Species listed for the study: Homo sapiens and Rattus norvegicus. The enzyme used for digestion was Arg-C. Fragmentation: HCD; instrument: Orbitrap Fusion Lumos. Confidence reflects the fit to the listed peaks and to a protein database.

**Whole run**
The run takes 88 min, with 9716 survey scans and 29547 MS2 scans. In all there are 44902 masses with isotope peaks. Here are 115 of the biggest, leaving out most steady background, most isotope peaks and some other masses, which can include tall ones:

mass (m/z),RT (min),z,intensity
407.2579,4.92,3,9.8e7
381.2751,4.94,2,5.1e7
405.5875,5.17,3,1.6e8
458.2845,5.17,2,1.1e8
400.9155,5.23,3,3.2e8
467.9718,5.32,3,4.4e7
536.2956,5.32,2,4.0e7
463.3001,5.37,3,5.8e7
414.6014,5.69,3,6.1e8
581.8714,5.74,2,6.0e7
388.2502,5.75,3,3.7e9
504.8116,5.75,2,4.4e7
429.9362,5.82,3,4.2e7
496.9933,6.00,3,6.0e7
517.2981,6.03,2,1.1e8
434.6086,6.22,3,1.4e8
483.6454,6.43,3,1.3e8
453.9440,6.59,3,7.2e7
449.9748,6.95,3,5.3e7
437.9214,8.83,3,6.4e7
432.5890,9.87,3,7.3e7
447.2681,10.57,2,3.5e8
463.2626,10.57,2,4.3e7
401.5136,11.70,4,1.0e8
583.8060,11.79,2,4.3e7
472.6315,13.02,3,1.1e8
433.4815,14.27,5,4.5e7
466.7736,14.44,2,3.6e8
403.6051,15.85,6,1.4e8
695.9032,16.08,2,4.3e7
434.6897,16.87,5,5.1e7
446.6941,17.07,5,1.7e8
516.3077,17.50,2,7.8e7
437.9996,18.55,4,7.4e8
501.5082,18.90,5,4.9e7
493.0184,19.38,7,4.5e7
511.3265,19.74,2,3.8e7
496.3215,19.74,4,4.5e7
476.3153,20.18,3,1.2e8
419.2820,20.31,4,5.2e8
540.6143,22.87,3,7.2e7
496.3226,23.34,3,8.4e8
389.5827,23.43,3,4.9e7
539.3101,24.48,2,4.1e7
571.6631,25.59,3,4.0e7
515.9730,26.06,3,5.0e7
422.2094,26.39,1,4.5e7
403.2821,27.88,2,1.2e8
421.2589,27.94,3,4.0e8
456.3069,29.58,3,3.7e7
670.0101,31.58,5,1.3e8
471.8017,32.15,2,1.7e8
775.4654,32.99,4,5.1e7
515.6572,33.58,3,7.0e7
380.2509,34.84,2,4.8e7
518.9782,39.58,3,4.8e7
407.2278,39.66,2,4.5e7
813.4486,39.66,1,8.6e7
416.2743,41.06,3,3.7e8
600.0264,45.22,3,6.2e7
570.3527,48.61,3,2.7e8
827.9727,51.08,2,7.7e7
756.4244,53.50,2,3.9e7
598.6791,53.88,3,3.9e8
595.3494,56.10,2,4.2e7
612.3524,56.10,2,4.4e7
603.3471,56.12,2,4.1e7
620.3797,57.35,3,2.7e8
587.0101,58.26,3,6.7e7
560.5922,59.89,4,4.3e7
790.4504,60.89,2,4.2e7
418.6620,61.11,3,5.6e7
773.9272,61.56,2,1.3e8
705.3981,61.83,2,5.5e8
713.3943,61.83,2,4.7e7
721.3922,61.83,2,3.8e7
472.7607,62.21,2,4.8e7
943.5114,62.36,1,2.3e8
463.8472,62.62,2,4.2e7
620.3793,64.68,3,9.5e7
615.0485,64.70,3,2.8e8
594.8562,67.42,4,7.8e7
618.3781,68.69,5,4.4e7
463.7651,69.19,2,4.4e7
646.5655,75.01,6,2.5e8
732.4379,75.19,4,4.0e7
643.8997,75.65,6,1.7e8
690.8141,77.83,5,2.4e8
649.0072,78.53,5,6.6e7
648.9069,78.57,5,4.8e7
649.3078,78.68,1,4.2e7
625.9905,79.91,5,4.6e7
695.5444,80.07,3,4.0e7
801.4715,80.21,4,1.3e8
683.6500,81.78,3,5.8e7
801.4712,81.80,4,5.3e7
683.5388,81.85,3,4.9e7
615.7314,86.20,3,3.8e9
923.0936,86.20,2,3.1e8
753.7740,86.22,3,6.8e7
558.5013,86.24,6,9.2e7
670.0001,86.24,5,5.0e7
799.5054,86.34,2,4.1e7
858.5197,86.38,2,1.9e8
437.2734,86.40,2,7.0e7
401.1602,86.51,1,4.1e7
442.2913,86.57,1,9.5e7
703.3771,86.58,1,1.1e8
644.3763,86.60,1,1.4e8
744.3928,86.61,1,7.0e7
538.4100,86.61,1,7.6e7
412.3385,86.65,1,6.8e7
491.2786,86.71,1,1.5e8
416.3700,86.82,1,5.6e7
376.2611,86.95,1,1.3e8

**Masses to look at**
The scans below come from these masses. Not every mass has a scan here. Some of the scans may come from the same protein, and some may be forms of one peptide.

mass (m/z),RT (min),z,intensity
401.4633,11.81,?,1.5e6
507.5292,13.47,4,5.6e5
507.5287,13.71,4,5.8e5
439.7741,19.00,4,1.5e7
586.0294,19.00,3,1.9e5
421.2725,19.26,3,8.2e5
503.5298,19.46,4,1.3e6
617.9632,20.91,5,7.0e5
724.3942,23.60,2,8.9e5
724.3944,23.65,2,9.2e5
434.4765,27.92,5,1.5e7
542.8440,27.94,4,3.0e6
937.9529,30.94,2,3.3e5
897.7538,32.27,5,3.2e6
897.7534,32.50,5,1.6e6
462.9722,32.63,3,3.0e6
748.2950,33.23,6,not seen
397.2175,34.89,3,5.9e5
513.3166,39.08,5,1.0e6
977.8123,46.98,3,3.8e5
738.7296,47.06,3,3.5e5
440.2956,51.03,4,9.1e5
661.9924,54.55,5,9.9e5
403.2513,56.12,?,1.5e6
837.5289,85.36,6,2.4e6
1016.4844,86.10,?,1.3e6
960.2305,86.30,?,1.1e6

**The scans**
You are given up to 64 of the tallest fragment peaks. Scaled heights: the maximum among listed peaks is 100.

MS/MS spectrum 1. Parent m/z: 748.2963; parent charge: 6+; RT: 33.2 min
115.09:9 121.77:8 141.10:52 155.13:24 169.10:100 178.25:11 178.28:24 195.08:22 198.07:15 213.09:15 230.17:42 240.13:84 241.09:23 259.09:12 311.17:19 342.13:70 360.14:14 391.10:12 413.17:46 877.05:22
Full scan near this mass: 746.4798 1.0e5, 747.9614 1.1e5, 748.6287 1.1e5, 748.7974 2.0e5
Fragment ions: {"whole tag": 230.17, "int. APA": 240.13, "b2": 259.09, "int. APAA": 311.17, "b3-H2O": 342.13, "b3": 360.14, "b4-H2O": 413.17}
Candidate peptides:
1. (+42.01)-SETAPAAPAAAPPAEK(+229.16)APVK(+229.16)K(+229.16)K(+229.16)AAK(+229.16)K(+229.16)AGGTPR [toss-up, 60%]
Protein: Histone H1.2 (H1-2, P16403, Homo sapiens), if the peptide is right

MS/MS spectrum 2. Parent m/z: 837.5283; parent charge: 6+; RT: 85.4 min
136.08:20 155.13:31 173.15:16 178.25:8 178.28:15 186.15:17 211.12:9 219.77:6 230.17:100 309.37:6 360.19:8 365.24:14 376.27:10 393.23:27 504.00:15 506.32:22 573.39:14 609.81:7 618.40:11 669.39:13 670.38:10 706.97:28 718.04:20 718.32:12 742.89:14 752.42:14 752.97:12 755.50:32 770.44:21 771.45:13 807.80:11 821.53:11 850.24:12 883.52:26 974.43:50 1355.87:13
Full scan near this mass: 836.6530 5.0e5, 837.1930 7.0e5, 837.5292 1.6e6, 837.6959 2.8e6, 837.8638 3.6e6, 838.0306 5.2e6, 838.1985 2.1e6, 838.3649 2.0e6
Fragment ions: {"imm(Y)": 136.08, "whole tag": 230.17, "a1": 365.24, "y1": 376.27, "b1": 393.23, "y10+++": 504.00, "b2": 506.32, "y6++": 573.39, "y3": 618.40, "b3": 669.39, "y9++": 706.97, "b4-H2O": 752.42, "y10++": 755.50, "b4": 770.44, "b5": 883.52}
Candidate peptides:
1. (+229.16)-YLYTLVITDK(+229.16)EK(+229.16)AEK(+229.16)LK(+229.16)QSLPPGLAVK(+229.16)ELK(+229.16) [very likely, 90%]
Protein: Large ribosomal subunit protein eL38 (RPL38, P63173, Homo sapiens)

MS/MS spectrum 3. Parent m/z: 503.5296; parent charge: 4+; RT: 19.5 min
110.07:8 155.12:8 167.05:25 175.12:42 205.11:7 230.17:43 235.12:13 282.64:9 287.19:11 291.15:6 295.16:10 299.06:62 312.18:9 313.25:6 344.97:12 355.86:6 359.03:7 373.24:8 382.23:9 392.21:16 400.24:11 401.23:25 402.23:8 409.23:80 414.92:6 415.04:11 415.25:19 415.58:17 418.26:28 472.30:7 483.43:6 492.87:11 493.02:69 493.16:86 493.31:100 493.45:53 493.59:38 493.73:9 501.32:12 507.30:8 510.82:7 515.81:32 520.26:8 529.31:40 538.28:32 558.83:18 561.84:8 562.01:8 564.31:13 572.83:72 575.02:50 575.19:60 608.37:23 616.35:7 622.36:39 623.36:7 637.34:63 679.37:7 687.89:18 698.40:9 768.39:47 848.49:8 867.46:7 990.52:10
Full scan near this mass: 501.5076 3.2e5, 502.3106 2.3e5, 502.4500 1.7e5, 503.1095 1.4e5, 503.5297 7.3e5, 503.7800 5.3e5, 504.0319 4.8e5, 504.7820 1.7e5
Fragment ions: {"imm(H)": 110.07, "y1": 175.12, "whole tag": 230.17, "b1": 287.19, "y2-NH3": 295.16, "y2": 312.18, "a2": 373.24, "y3-NH3": 392.21, "b2": 401.23, "y3": 409.23, "b6-NH3++": 507.30, "b6++": 515.81, "y4-H2O": 520.26, "y4": 538.28, "b7-NH3++": 564.31, "b7++": 572.83, "b8++": 622.36, "y5": 637.34, "b9-NH3++": 679.37, "b9++": 687.89, "y10++": 698.40, "y6": 768.39, "y7": 867.46}
Candidate peptides:
1. (+229.16)-GNQSGK(+229.16)NVMVEPHR [near certain, 99%]
Protein: rRNA 2'-O-methyltransferase fibrillarin (FBL, P22087, Homo sapiens)

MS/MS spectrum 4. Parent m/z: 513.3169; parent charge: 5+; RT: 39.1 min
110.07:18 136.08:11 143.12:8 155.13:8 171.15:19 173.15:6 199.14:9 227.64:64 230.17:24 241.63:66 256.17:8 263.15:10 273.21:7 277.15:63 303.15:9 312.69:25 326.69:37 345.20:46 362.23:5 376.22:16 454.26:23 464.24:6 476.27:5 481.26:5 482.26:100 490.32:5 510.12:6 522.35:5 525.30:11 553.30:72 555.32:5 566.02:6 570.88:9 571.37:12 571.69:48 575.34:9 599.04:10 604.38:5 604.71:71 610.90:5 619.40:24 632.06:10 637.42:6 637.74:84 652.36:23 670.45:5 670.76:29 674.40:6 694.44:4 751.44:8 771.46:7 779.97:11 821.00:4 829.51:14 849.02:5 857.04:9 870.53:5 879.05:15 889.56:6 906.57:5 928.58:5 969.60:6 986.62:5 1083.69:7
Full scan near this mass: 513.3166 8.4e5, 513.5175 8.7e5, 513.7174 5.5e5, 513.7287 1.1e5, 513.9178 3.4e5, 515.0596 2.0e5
Fragment ions: {"imm(H)": 110.07, "imm(Y)": 136.08, "int. VV-CO": 171.15, "int. VV": 199.14, "whole tag": 230.17, "b2++": 241.63, "int. VVG": 256.17, "b3++": 277.15, "b4++": 326.69, "b1": 345.20, "b5++": 376.22, "b7++": 454.26, "b2-H2O": 464.24, "int. GVYR": 476.27, "b2": 482.26, "y2": 490.32, "y5++": 522.35, "a3": 525.30, "b3": 553.30, "y6++": 570.88, "y11+++": 571.69, "y12+++": 604.71, "y7-NH3++": 610.90, "y7++": 619.40, "y13+++": 637.74, "b4": 652.36, "y14+++": 670.76, "y15+++": 694.44, "b5": 751.44, "y11++": 857.04, "y12++": 906.57}
Candidate peptides:
1. (+229.16)-DHAVVVGVYRPPPK(+229.16)VK(+229.16)N [near certain, 99%]
Protein: rRNA 2'-O-methyltransferase fibrillarin (FBL, P22087, Homo sapiens)

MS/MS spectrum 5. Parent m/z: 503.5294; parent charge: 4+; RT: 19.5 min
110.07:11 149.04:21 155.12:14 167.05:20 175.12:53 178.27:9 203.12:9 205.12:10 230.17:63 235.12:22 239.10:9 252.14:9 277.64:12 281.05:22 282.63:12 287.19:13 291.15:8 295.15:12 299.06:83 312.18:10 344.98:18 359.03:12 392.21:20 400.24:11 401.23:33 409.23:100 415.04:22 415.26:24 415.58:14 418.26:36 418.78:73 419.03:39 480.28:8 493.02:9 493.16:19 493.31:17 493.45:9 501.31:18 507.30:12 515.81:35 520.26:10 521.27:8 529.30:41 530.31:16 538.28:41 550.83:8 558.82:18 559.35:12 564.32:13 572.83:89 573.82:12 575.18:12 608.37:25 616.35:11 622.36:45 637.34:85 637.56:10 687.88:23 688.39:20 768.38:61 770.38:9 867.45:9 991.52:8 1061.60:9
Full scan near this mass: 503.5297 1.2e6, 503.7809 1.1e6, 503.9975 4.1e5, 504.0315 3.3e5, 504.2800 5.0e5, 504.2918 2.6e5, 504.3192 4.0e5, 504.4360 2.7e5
Same precursor as scan 3 and at about the same time. Shared peaks include scan 3's b9++, y1, y2, y3, y4, y5, y6 and y7.
Fragment ions: {"imm(H)": 110.07, "y1": 175.12, "y3++": 205.12, "whole tag": 230.17, "int. PH": 235.12, "b1": 287.19, "y2-NH3": 295.15, "y2": 312.18, "y3-NH3": 392.21, "b2": 401.23, "y3": 409.23, "b6-NH3++": 507.30, "b6++": 515.81, "y4-H2O": 520.26, "b3": 529.30, "y4": 538.28, "b7-NH3++": 564.32, "b7++": 572.83, "b8++": 622.36, "y5": 637.34, "b9++": 687.88, "y6": 768.38, "y7": 867.45}
Candidate peptides:
1. (+229.16)-GNQSGK(+229.16)NVMVEPHR [near certain, 99%]
Protein: rRNA 2'-O-methyltransferase fibrillarin (FBL, P22087, Homo sapiens)

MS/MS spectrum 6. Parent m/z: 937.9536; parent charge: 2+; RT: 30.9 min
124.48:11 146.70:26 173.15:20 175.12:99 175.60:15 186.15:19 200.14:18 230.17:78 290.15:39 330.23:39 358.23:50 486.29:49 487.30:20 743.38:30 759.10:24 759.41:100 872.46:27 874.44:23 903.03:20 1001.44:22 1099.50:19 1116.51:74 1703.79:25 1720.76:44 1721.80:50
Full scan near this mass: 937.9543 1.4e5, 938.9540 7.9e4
Fragment ions: {"y1": 175.12, "y2": 290.15, "a1": 330.23, "b1": 358.23, "b2": 486.29, "b4": 743.38, "y6": 759.41, "y7": 874.44, "b7-NH3": 1099.50, "b7": 1116.51}
Candidate peptides:
1. (+229.16)-QQQEEEDLNLEDR [near certain, 99%]
Protein: G patch domain-containing protein 4 (GPATCH4, Q5T3I0, Homo sapiens)

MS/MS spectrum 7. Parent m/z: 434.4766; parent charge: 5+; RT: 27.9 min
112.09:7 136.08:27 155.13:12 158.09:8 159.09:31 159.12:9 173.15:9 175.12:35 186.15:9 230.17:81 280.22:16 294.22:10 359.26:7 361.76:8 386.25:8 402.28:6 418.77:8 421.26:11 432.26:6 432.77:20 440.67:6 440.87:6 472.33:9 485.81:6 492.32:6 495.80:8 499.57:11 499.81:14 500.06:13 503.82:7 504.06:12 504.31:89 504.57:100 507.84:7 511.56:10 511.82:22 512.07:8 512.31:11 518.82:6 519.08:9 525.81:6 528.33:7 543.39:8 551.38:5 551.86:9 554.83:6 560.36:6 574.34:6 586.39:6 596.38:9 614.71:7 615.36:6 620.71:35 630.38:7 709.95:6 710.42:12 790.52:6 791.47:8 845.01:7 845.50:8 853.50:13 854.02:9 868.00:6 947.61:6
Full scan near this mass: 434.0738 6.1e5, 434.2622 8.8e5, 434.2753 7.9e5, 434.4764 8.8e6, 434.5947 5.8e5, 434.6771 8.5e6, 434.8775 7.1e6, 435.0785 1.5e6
Fragment ions: {"imm(R-NH3)": 112.09, "imm(Y)": 136.08, "y1-NH3": 158.09, "imm(W)": 159.09, "y1": 175.12, "whole tag": 230.17, "b1++": 294.22, "b3++": 432.77, "y4-NH3++": 472.33, "y5-NH3++": 507.84, "b4++": 525.81, "y3-NH3": 586.39, "y9++": 791.47}
Candidate peptides:
1. (+229.16)-K(+229.16)YNWSAK(+229.16)AK(+229.16)R [very likely, 90%]
Protein: Large ribosomal subunit protein eL37 (RPL37, P61927, Homo sapiens)

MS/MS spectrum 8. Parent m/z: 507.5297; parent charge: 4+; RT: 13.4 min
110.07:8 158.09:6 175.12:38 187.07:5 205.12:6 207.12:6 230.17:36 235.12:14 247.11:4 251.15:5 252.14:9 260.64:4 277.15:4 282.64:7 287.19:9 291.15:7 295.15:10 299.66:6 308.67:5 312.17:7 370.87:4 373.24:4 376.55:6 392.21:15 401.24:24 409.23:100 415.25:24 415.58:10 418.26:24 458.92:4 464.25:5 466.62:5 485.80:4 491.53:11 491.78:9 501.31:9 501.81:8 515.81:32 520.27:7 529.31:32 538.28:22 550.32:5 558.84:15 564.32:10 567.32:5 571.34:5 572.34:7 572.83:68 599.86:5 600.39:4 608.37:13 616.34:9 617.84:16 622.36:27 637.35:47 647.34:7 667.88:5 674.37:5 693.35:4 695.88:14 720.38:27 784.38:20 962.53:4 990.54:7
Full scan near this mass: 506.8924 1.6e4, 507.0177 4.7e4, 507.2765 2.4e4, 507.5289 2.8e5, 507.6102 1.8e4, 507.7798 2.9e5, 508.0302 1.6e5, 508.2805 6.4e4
Relative to scan 3, the neutral mass is about 16.00 Da heavier. The peaks in common include that scan's b6++, b7++, b8++, y1, y2, y3, y4 and y5. Moved by the same mass, divided by the ion's charge: scan 3's b9++ to 695.88, y6 to 784.38.
Fragment ions: {"imm(H)": 110.07, "y1-NH3": 158.09, "y1": 175.12, "y3++": 205.12, "int. PH-CO": 207.12, "whole tag": 230.17, "int. PH": 235.12, "int. VM(+15.99)": 247.11, "y4-H2O++": 260.64, "b1": 287.19, "y7+++": 295.15, "y2": 312.17, "a2": 373.24, "y3-NH3": 392.21, "b2": 401.24, "y3": 409.23, "prec-CH4SO++++": 491.53, "prec-CH4SO++++ isotope": 491.78, "b6++": 515.81, "y4-H2O": 520.27, "y4": 538.28, "b7-NH3++": 564.32, "b7++": 572.83, "b8++": 622.36, "y5": 637.35, "b9++": 695.88, "y6-CH4SO": 720.38, "y6": 784.38}
Candidate peptides:
1. (+229.16)-GNQSGK(+229.16)NVM(+15.99)VEPHR [near certain, 99%]
Protein: rRNA 2'-O-methyltransferase fibrillarin (FBL, P22087, Homo sapiens)

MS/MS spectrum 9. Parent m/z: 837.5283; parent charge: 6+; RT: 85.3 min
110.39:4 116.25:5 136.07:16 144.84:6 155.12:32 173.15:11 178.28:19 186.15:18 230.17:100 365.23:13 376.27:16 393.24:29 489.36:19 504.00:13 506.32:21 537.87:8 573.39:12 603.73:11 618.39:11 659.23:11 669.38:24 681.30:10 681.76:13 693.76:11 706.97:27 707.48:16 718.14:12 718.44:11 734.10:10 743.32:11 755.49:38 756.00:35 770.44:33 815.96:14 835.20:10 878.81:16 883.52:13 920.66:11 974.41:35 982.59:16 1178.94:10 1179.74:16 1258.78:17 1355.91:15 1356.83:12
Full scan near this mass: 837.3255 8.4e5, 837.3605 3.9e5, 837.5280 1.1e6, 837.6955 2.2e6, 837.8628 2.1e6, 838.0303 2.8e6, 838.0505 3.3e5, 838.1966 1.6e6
Same precursor as scan 2 and at about the same time. The peaks in common include that scan's b3, b4, b5, y1, y6++, y9++, y10++ and y10+++.
Fragment ions: {"imm(Y)": 136.07, "whole tag": 230.17, "a1": 365.23, "y1": 376.27, "b1": 393.24, "y2": 489.36, "y10+++": 504.00, "b2": 506.32, "y5++": 537.87, "y6++": 573.39, "b3": 669.38, "y9++": 706.97, "y10++": 755.49, "b4": 770.44, "b5": 883.52, "b6": 982.59, "b15++": 1356.83}
Candidate peptides:
1. (+229.16)-YLYTLVITDK(+229.16)EK(+229.16)AEK(+229.16)LK(+229.16)QSLPPGLAVK(+229.16)ELK(+229.16) [very likely, 90%]
Protein: Large ribosomal subunit protein eL38 (RPL38, P63173, Homo sapiens)

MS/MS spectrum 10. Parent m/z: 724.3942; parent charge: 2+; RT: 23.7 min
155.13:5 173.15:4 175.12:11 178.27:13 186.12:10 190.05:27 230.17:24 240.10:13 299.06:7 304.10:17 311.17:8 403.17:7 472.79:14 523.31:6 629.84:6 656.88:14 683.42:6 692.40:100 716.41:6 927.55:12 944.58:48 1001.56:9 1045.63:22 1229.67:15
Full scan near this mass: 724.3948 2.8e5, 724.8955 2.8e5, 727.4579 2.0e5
Fragment ions: {"y1": 175.12, "b1": 190.05, "whole tag": 230.17, "b2-CH4SO": 240.10, "b2": 304.10, "b3": 403.17, "y6++": 472.79, "y7++": 523.31, "y6-NH3": 927.55, "y6": 944.58, "y7": 1045.63}
Candidate peptides:
1. (+42.01)-M(+15.99)NVTPEVK(+229.16)SR [near certain, 99%]
Protein: G patch domain-containing protein 4 (GPATCH4, Q5T3I0, Homo sapiens)

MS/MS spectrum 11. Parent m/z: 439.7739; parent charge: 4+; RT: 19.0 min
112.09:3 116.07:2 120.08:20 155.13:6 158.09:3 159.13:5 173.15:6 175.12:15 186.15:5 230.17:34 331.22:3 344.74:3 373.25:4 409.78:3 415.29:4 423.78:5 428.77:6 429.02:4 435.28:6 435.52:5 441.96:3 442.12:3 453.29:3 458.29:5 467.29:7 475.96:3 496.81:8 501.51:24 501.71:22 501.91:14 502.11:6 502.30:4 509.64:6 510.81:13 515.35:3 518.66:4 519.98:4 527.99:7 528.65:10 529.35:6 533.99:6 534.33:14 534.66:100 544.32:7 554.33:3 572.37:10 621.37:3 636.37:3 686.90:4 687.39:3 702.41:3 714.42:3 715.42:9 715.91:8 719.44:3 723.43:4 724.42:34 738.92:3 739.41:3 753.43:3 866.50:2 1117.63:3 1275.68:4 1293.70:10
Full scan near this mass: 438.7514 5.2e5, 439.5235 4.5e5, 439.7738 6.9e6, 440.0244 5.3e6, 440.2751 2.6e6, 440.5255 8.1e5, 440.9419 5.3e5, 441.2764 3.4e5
Fragment ions: {"imm(R-NH3)": 112.09, "imm(F)": 120.08, "y1-NH3": 158.09, "y1": 175.12, "whole tag": 230.17, "b1": 331.22, "b2++": 344.74, "b3++": 373.25, "b4++": 423.78, "prec-H2O++++": 435.28, "prec-NH3++++": 435.52, "b5-H2O++": 458.29, "b5++": 467.29, "y9+++": 475.96, "b6-NH3++": 502.30, "b6++": 510.81, "y2-NH3": 515.35, "b9+++": 527.99, "y3-NH3": 572.37, "y4-NH3": 719.44}
Candidate peptides:
1. (+229.16)-TK(+229.16)GTSSFGK(+229.16)R [near certain, 99%]
Protein: Large ribosomal subunit protein eL37 (RPL37, P61927, Homo sapiens)

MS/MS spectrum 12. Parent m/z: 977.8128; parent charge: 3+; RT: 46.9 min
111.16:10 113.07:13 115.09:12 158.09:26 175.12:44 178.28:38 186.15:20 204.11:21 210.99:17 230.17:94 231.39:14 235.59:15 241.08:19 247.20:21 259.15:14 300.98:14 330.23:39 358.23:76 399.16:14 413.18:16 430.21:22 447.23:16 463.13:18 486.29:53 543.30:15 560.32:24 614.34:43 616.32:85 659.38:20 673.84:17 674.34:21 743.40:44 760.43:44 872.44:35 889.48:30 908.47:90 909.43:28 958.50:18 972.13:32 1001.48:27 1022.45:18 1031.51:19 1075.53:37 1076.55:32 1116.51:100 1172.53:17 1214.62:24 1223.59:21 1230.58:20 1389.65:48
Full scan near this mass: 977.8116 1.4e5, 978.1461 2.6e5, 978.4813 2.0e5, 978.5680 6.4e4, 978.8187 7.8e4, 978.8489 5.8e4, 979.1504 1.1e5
Relative to scan 6, this peptide measures about 1056.52 Da heavier. Recurring here: scan 6's b1, b2, b4, b7 and y1.
Fragment ions: {"y1-NH3": 158.09, "y1": 175.12, "whole tag": 230.17, "a1": 330.23, "b1": 358.23, "y5-NH3": 430.21, "y5": 447.23, "b2": 486.29, "y6-NH3": 543.30, "y6": 560.32, "b3": 614.34, "y12++": 616.32, "y7": 659.38, "y13++": 673.84, "y13++ isotope": 674.34, "b4": 743.40, "y8": 760.43, "b5": 872.44, "y9": 889.48, "y17++": 908.47, "prec-NH3+++": 972.13, "b6": 1001.48, "y11": 1075.53, "b7": 1116.51, "y12-NH3": 1214.62, "y22++": 1223.59}
Candidate peptides:
1. (+229.16)-QQQEEEDLNLEDRGEETVLGGGTR [near certain, 99%]
Protein: G patch domain-containing protein 4 (GPATCH4, Q5T3I0, Homo sapiens)

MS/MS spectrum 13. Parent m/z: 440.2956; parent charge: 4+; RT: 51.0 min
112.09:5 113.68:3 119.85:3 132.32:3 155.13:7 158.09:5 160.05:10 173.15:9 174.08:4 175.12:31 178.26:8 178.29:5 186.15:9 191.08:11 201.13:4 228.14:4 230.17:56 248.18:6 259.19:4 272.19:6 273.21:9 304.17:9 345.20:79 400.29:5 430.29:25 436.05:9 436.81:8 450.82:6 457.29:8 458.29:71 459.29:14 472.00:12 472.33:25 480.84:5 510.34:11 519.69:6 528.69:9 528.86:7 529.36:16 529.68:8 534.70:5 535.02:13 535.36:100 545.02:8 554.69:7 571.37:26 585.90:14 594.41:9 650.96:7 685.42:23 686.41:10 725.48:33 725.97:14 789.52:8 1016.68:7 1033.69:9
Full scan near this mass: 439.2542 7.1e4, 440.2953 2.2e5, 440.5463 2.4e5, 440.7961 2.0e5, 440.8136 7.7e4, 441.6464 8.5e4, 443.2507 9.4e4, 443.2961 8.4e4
Fragment ions: {"imm(R-NH3)": 112.09, "y1-NH3": 158.09, "y1": 175.12, "int. IN": 228.14, "whole tag": 230.17, "b1": 345.20, "a2": 430.29, "prec-NH3++++": 436.05, "y3-NH3++": 436.81, "b2": 458.29, "y8+++": 472.00, "y4-NH3++": 472.33, "y4++": 480.84, "b8+++": 528.69, "y5-NH3++": 528.86, "b3": 571.37, "y6-NH3++": 585.90, "y6++": 594.41, "y7++": 650.96, "b4": 685.42}
Candidate peptides:
1. (+229.16)-DLINLAK(+229.16)K(+229.16)R [near certain, 98%]
Protein: rRNA 2'-O-methyltransferase fibrillarin (FBL, P22087, Homo sapiens)

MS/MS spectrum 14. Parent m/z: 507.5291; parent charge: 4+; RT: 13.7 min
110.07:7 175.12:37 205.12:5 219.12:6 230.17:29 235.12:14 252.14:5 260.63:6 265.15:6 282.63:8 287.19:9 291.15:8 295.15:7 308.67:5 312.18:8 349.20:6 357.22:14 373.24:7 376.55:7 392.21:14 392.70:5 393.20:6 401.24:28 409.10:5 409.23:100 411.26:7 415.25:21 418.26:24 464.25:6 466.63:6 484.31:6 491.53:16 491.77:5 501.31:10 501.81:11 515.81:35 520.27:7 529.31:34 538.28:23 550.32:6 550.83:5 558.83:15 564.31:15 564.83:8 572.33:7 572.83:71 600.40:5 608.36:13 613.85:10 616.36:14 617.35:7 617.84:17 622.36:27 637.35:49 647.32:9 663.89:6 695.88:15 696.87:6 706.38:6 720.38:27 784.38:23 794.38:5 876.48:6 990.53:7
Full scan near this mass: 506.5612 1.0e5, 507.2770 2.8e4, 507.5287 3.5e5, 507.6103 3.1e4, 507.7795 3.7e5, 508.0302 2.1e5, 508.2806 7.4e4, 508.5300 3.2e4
Same precursor as scan 8 and at about the same time. Recurring here: that scan's y1, y2, y3, y3++, y4, y5, y6 and y7+++.
Fragment ions: {"imm(H)": 110.07, "y1": 175.12, "y3++": 205.12, "whole tag": 230.17, "int. PH": 235.12, "y4-H2O++": 260.63, "b1": 287.19, "y7+++": 295.15, "y2": 312.18, "a2": 373.24, "y3-NH3": 392.21, "y6++": 392.70, "b2": 401.24, "y3": 409.23, "prec-CH4SO++++": 491.53, "prec-CH4SO++++ isotope": 491.77, "b6++": 515.81, "y4-H2O": 520.27, "y4": 538.28, "b7-NH3++": 564.31, "b7++": 572.83, "b8-NH3++": 613.85, "int. SGK(+229.16)N": 616.36, "b8++": 622.36, "y5": 637.35, "b9++": 695.88, "y10++": 706.38, "y6-CH4SO": 720.38, "y6": 784.38}
Candidate peptides:
1. (+229.16)-GNQSGK(+229.16)NVM(+15.99)VEPHR [near certain, 99%]
Protein: rRNA 2'-O-methyltransferase fibrillarin (FBL, P22087, Homo sapiens)

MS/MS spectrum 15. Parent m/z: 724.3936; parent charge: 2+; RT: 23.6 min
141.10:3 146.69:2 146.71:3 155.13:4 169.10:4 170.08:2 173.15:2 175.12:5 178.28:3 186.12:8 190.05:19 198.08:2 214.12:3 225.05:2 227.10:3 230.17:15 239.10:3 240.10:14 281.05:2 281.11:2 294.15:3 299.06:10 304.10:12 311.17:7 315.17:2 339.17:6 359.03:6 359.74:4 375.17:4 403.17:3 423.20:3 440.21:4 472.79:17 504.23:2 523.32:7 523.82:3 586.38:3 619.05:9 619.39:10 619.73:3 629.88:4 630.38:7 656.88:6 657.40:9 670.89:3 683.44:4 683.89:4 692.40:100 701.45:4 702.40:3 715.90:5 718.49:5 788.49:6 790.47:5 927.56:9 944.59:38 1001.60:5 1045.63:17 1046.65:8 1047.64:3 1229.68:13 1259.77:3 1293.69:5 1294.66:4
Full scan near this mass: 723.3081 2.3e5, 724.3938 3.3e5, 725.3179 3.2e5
Same precursor as scan 10 and at about the same time. The peaks in common include that scan's b1, b2, b3, y1, y6, y6++ and y7.
Fragment ions: {"y1": 175.12, "b1": 190.05, "whole tag": 230.17, "b2": 304.10, "int. NVT": 315.17, "b3-CH4SO": 339.17, "a3": 375.17, "b3": 403.17, "y6++": 472.79, "y7++": 523.32, "y9++": 629.88, "int. PEVK(+229.16)": 683.44, "prec-CH4SO++": 692.40, "y4-NH3": 701.45, "y4": 718.49, "y6-NH3": 927.56, "y6": 944.59, "y7": 1045.63}
Candidate peptides:
1. (+42.01)-M(+15.99)NVTPEVK(+229.16)SR [very likely, 95%]
Protein: G patch domain-containing protein 4 (GPATCH4, Q5T3I0, Homo sapiens)

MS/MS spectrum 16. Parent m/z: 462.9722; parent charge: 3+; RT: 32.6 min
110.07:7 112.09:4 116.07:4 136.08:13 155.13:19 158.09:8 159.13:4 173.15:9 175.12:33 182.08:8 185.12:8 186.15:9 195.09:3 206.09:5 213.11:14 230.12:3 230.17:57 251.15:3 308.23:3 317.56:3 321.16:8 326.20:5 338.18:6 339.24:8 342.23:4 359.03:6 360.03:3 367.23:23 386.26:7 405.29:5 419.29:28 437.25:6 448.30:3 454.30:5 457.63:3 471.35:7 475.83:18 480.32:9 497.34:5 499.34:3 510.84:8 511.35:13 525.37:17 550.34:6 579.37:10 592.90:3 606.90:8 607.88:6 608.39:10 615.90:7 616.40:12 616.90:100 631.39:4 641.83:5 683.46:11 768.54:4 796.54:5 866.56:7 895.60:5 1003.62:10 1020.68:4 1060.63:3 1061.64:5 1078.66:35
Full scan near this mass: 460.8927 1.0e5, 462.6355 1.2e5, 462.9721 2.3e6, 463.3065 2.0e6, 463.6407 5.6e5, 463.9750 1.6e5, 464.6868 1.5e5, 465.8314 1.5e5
Fragment ions: {"imm(H)": 110.07, "imm(R-NH3)": 112.09, "imm(Y)": 136.08, "y1-NH3": 158.09, "y1": 175.12, "whole tag": 230.17, "y2-NH3": 321.16, "y2": 338.18, "a1": 339.24, "b1": 367.23, "b3++": 419.29, "y3": 437.25, "y5++": 454.30, "b4++": 475.83, "b2": 480.32, "y6++": 510.84, "b5++": 525.37, "y4": 550.34, "b6++": 606.90, "y6": 1020.68}
Candidate peptides:
1. (+229.16)-HLK(+229.16)IVYR [near certain, 99%]
Protein: Large ribosomal subunit protein eL37 (RPL37, P61927, Homo sapiens)

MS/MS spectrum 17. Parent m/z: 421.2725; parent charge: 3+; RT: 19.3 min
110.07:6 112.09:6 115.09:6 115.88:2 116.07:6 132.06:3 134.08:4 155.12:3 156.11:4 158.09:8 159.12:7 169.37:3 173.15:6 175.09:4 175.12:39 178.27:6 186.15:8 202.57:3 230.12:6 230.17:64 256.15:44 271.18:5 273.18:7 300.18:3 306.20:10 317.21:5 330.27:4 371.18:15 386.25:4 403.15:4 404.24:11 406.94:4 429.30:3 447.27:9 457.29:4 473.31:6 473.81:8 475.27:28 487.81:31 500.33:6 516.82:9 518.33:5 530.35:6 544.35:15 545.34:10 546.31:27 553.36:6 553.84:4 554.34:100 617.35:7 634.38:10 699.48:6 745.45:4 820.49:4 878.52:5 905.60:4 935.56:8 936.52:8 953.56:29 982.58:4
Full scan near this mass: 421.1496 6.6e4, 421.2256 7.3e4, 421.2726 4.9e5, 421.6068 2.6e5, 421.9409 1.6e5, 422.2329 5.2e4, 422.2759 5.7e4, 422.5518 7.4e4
Fragment ions: {"imm(R-NH3)": 112.09, "y1-NH3": 158.09, "y1": 175.12, "whole tag": 230.17, "y2-NH3": 271.18, "b1": 317.21, "b2": 404.24, "a3": 447.27, "y7++": 473.31, "b3": 475.27, "b6++": 487.81, "b7++": 544.35, "b4": 546.31, "b5": 617.35, "y4-NH3": 699.48}
Candidate peptides:
1. (+229.16)-SSAAAK(+229.16)LR [near certain, 99%]
Protein: Centromere protein V (CENPV, Q7Z7K6, Homo sapiens)

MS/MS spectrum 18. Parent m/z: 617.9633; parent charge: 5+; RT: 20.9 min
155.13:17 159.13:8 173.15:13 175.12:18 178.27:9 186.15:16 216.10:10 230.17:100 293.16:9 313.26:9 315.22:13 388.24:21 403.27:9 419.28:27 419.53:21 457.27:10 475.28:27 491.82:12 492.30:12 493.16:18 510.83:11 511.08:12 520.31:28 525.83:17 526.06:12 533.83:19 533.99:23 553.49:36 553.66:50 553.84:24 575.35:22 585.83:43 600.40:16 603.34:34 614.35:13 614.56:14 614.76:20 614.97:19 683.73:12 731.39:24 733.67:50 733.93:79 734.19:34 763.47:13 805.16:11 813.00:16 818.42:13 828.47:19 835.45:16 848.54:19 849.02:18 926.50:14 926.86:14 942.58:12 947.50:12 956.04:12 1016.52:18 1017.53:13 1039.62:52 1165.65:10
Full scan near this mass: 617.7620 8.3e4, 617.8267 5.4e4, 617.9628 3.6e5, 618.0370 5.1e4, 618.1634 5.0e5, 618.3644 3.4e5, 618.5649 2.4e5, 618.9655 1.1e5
Fragment ions: {"y1": 175.12, "int. AGS": 216.10, "whole tag": 230.17, "y3++": 315.22, "b2": 388.24, "b3-H2O": 457.27, "b3": 475.28, "y7++": 520.31, "b4": 603.34, "prec-H2O^5": 614.35, "prec-NH3^5": 614.56, "prec-NH3^5 isotope": 614.76, "b6": 731.39, "y9++": 763.47, "y10++": 813.00, "b7": 818.42, "y5-NH3": 828.47, "y6": 942.58, "y7": 1039.62}
Candidate peptides:
1. (+229.16)-SASQAGSK(+229.16)SQAVEK(+229.16)PPSEK(+229.16)PR [near certain, 99%]
Protein: Centromere protein V (CENPV, Q7Z7K6, Homo sapiens)

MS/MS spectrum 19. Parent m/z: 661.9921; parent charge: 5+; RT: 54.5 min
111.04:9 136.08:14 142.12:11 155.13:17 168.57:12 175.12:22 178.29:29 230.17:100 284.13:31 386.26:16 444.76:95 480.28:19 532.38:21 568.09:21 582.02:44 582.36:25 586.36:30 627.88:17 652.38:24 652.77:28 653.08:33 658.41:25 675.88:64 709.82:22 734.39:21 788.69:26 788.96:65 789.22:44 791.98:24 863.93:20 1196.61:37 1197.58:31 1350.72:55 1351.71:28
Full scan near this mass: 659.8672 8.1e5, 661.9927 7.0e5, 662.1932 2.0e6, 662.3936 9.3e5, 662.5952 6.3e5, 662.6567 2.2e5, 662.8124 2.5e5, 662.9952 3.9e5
Fragment ions: {"imm(Y)": 136.08, "y1": 175.12, "whole tag": 230.17, "int. PGE": 284.13, "b4++": 444.76, "b5++": 480.28, "y2": 532.38, "b10+++": 582.02, "b7++": 586.36, "b8-H2O++": 627.88, "y10++": 675.88, "y10": 1350.72}
Candidate peptides:
1. (+229.16)-GK(+229.16)EDALVTK(+229.16)NLVPGESVYGEK(+229.16)R [very likely, 90%]
Protein: rRNA 2'-O-methyltransferase fibrillarin (FBL, P22087, Homo sapiens)

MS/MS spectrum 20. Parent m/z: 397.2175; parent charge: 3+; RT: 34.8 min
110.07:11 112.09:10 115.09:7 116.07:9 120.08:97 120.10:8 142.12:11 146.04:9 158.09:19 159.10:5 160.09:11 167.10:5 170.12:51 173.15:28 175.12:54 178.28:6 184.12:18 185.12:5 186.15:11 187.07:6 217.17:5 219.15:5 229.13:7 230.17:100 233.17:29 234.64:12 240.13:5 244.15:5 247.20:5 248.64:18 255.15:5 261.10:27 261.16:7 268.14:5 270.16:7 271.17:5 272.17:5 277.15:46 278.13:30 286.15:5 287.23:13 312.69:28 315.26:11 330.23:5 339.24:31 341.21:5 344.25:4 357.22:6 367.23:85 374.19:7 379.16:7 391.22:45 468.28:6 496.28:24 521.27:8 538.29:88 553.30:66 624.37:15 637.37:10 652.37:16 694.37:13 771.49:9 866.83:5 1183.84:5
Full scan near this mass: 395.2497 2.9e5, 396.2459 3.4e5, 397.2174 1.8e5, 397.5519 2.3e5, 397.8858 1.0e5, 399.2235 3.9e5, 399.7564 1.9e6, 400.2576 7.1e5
Fragment ions: {"imm(H)": 110.07, "imm(R-NH3)": 112.09, "imm(F)": 120.08, "y1-NH3": 158.09, "y1": 175.12, "b1++": 184.12, "int. EG": 187.07, "whole tag": 230.17, "b2++": 248.64, "y2-NH3": 261.10, "b3-H2O++": 268.14, "b3++": 277.15, "y2": 278.13, "a1": 339.24, "b1": 367.23, "y3-NH3": 374.19, "y3": 391.22, "a2": 468.28, "b2": 496.28, "y4-NH3": 521.27, "y4": 538.29, "b3": 553.30, "a4": 624.37, "y5": 637.37, "b4": 652.37, "y6": 694.37}
Candidate peptides:
1. [+229.1629]-HEGVFICR [very likely, 90%]
Protein: rRNA 2'-O-methyltransferase fibrillarin (FBL, P22087, Homo sapiens)

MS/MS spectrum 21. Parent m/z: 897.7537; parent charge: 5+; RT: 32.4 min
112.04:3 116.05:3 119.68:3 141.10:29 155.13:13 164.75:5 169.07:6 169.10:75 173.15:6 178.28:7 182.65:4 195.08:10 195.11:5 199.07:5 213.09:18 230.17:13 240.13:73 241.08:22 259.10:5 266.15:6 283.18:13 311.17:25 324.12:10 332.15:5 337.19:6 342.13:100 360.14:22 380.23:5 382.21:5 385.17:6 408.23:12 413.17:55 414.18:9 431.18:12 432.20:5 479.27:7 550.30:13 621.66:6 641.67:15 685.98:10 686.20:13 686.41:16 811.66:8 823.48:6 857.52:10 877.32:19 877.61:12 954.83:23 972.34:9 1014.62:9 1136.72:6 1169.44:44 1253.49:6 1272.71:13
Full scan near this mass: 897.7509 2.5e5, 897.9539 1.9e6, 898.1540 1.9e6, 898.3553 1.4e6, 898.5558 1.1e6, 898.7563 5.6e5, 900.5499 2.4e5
Fragment ions: {"whole tag": 230.17, "int. APA": 240.13, "b2-H2O": 241.08, "b2": 259.10, "int. APP": 266.15, "int. APAA": 311.17, "a3": 332.15, "b3-H2O": 342.13, "b3": 360.14, "b4-H2O": 413.17, "b4": 431.18, "int. PPAEK(+229.16)A": 823.48}
Candidate peptides:
1. (+42.01)-SETAPAAPAAAPPAEK(+229.16)APVK(+229.16)K(+229.16)K(+229.16)AAK(+229.16)K(+229.16)AGGTPR [toss-up, 60%]
Protein: Histone H1.2 (H1-2, P16403, Homo sapiens), if the peptide is right

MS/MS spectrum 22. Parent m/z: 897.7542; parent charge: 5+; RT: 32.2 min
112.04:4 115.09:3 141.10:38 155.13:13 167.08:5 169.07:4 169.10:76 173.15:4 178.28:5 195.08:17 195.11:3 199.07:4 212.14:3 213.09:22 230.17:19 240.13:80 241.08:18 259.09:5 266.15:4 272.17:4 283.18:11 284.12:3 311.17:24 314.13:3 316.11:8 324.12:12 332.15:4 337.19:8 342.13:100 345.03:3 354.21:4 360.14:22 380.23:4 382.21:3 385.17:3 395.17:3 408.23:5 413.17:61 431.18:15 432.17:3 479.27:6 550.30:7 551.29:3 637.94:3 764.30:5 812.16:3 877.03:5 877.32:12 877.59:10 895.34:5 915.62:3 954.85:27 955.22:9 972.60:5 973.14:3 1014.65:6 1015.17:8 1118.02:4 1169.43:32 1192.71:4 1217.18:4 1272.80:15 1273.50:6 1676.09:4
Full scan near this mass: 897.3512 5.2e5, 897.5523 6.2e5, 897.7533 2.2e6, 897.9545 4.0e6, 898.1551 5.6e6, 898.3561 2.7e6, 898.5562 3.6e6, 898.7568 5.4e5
Fragment ions: {"whole tag": 230.17, "int. APA": 240.13, "b2-H2O": 241.08, "b2": 259.09, "int. APP": 266.15, "y2": 272.17, "int. APAA": 311.17, "a3": 332.15, "int. PAAP": 337.19, "b3-H2O": 342.13, "b3": 360.14, "b4-H2O": 413.17, "b4": 431.18}
Candidate peptides:
1. (+42.01)-SETAPAAPAAAPPAEK(+229.16)APVK(+229.16)K(+229.16)K(+229.16)AAK(+229.16)K(+229.16)AGGTPR [toss-up, 60%]
Protein: Histone H1.2 (H1-2, P16403, Homo sapiens), if the peptide is right

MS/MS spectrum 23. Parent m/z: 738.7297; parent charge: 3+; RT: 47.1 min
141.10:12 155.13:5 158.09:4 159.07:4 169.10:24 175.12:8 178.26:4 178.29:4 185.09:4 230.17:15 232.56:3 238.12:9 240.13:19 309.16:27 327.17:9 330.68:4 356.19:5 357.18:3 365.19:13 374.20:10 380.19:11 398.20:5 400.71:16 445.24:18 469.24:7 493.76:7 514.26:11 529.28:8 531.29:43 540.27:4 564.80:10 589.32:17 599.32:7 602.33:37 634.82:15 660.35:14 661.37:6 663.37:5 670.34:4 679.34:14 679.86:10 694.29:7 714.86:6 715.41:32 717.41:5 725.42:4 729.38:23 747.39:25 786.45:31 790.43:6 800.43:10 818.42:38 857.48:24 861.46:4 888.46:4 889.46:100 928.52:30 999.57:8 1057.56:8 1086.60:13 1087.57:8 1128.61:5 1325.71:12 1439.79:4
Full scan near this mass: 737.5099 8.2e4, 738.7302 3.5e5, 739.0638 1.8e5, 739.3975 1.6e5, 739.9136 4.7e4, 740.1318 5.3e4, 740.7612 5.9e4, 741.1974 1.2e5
Fragment ions: {"int. AP-CO": 141.10, "y1-NH3": 158.09, "int. AP": 169.10, "y1": 175.12, "int. PS": 185.09, "whole tag": 230.17, "int. AAP": 240.13, "int. SAAP": 327.17, "y5-NH3": 514.26, "y5": 531.29, "b5": 589.32, "y6": 602.33, "b6": 660.35, "y15++": 663.37, "y7": 715.41, "b7-H2O": 729.38, "b7": 747.39, "y8": 786.45, "a8": 790.43, "b8": 818.42, "y9": 857.48, "a9": 861.46, "b9": 889.46, "y10": 928.52, "y11": 999.57, "y12": 1086.60, "y15": 1325.71}
Candidate peptides:
1. (+229.16)-SGASGASAAPAASAAAALAPSATR [near certain, 99%]
Protein: Centromere protein V (CENPV, Q7Z7K6, Homo sapiens)

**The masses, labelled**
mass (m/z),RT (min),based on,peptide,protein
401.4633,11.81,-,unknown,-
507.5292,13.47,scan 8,(+229.16)-GNQSGK(+229.16)NVM(+15.99)VEPHR,FBL
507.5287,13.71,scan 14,(+229.16)-GNQSGK(+229.16)NVM(+15.99)VEPHR,FBL
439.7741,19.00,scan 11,(+229.16)-TK(+229.16)GTSSFGK(+229.16)R,RPL37
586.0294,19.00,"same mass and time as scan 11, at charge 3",(+229.16)-TK(+229.16)GTSSFGK(+229.16)R,RPL37
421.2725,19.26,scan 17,(+229.16)-SSAAAK(+229.16)LR,CENPV
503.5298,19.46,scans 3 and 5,(+229.16)-GNQSGK(+229.16)NVMVEPHR,FBL
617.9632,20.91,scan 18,(+229.16)-SASQAGSK(+229.16)SQAVEK(+229.16)PPSEK(+229.16)PR,CENPV
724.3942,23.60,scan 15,(+42.01)-M(+15.99)NVTPEVK(+229.16)SR,GPATCH4
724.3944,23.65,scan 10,(+42.01)-M(+15.99)NVTPEVK(+229.16)SR,GPATCH4
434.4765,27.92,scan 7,(+229.16)-K(+229.16)YNWSAK(+229.16)AK(+229.16)R,RPL37
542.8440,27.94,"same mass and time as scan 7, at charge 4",(+229.16)-K(+229.16)YNWSAK(+229.16)AK(+229.16)R,RPL37
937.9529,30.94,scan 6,(+229.16)-QQQEEEDLNLEDR,GPATCH4
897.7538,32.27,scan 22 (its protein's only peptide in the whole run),(+42.01)-SETAPAAPAAAPPAEK(+229.16)APVK(+229.16)K(+229.16)K(+229.16)AAK(+229.16)K(+229.16)AGGTPR (uncertain),"H1-2, if the peptide is right (rests on one peptide)"
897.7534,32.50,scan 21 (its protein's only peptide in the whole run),(+42.01)-SETAPAAPAAAPPAEK(+229.16)APVK(+229.16)K(+229.16)K(+229.16)AAK(+229.16)K(+229.16)AGGTPR (uncertain),"H1-2, if the peptide is right (rests on one peptide)"
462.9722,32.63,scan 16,(+229.16)-HLK(+229.16)IVYR,RPL37
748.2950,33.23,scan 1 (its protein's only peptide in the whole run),(+42.01)-SETAPAAPAAAPPAEK(+229.16)APVK(+229.16)K(+229.16)K(+229.16)AAK(+229.16)K(+229.16)AGGTPR (uncertain),"H1-2, if the peptide is right (rests on one peptide)"
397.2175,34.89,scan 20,[+229.1629]-HEGVFICR,FBL
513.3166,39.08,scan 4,(+229.16)-DHAVVVGVYRPPPK(+229.16)VK(+229.16)N,FBL
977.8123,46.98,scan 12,(+229.16)-QQQEEEDLNLEDRGEETVLGGGTR,GPATCH4
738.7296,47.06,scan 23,(+229.16)-SGASGASAAPAASAAAALAPSATR,CENPV
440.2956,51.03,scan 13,(+229.16)-DLINLAK(+229.16)K(+229.16)R,FBL
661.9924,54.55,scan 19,(+229.16)-GK(+229.16)EDALVTK(+229.16)NLVPGESVYGEK(+229.16)R,FBL
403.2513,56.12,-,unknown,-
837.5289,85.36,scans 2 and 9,(+229.16)-YLYTLVITDK(+229.16)EK(+229.16)AEK(+229.16)LK(+229.16)QSLPPGLAVK(+229.16)ELK(+229.16),RPL38
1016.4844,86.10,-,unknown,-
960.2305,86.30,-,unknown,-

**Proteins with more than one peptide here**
- Scans 3, 4, 5, 8, 13, 14, 19 and 20: 5 peptides of rRNA 2'-O-methyltransferase fibrillarin (FBL, P22087, Homo sapiens). These scans cover residues 79-122, 199-207 and 305-321 of its 321 residues.
- Scans 6, 10, 12 and 15: 3 peptides of G patch domain-containing protein 4 (GPATCH4, Q5T3I0, Homo sapiens). These scans cover residues 1-10 and 340-363 of its 446 residues.
- Scans 7, 11 and 16: 3 peptides of Large ribosomal subunit protein eL37 (RPL37, P61927, Homo sapiens). These scans cover residues 2-11, 46-55 and 66-72 of its 97 residues.
- Scans 17, 18 and 23: 3 peptides of Centromere protein V (CENPV, Q7Z7K6, Homo sapiens). These scans cover residues 6-13, 18-41 and 45-65 of its 275 residues.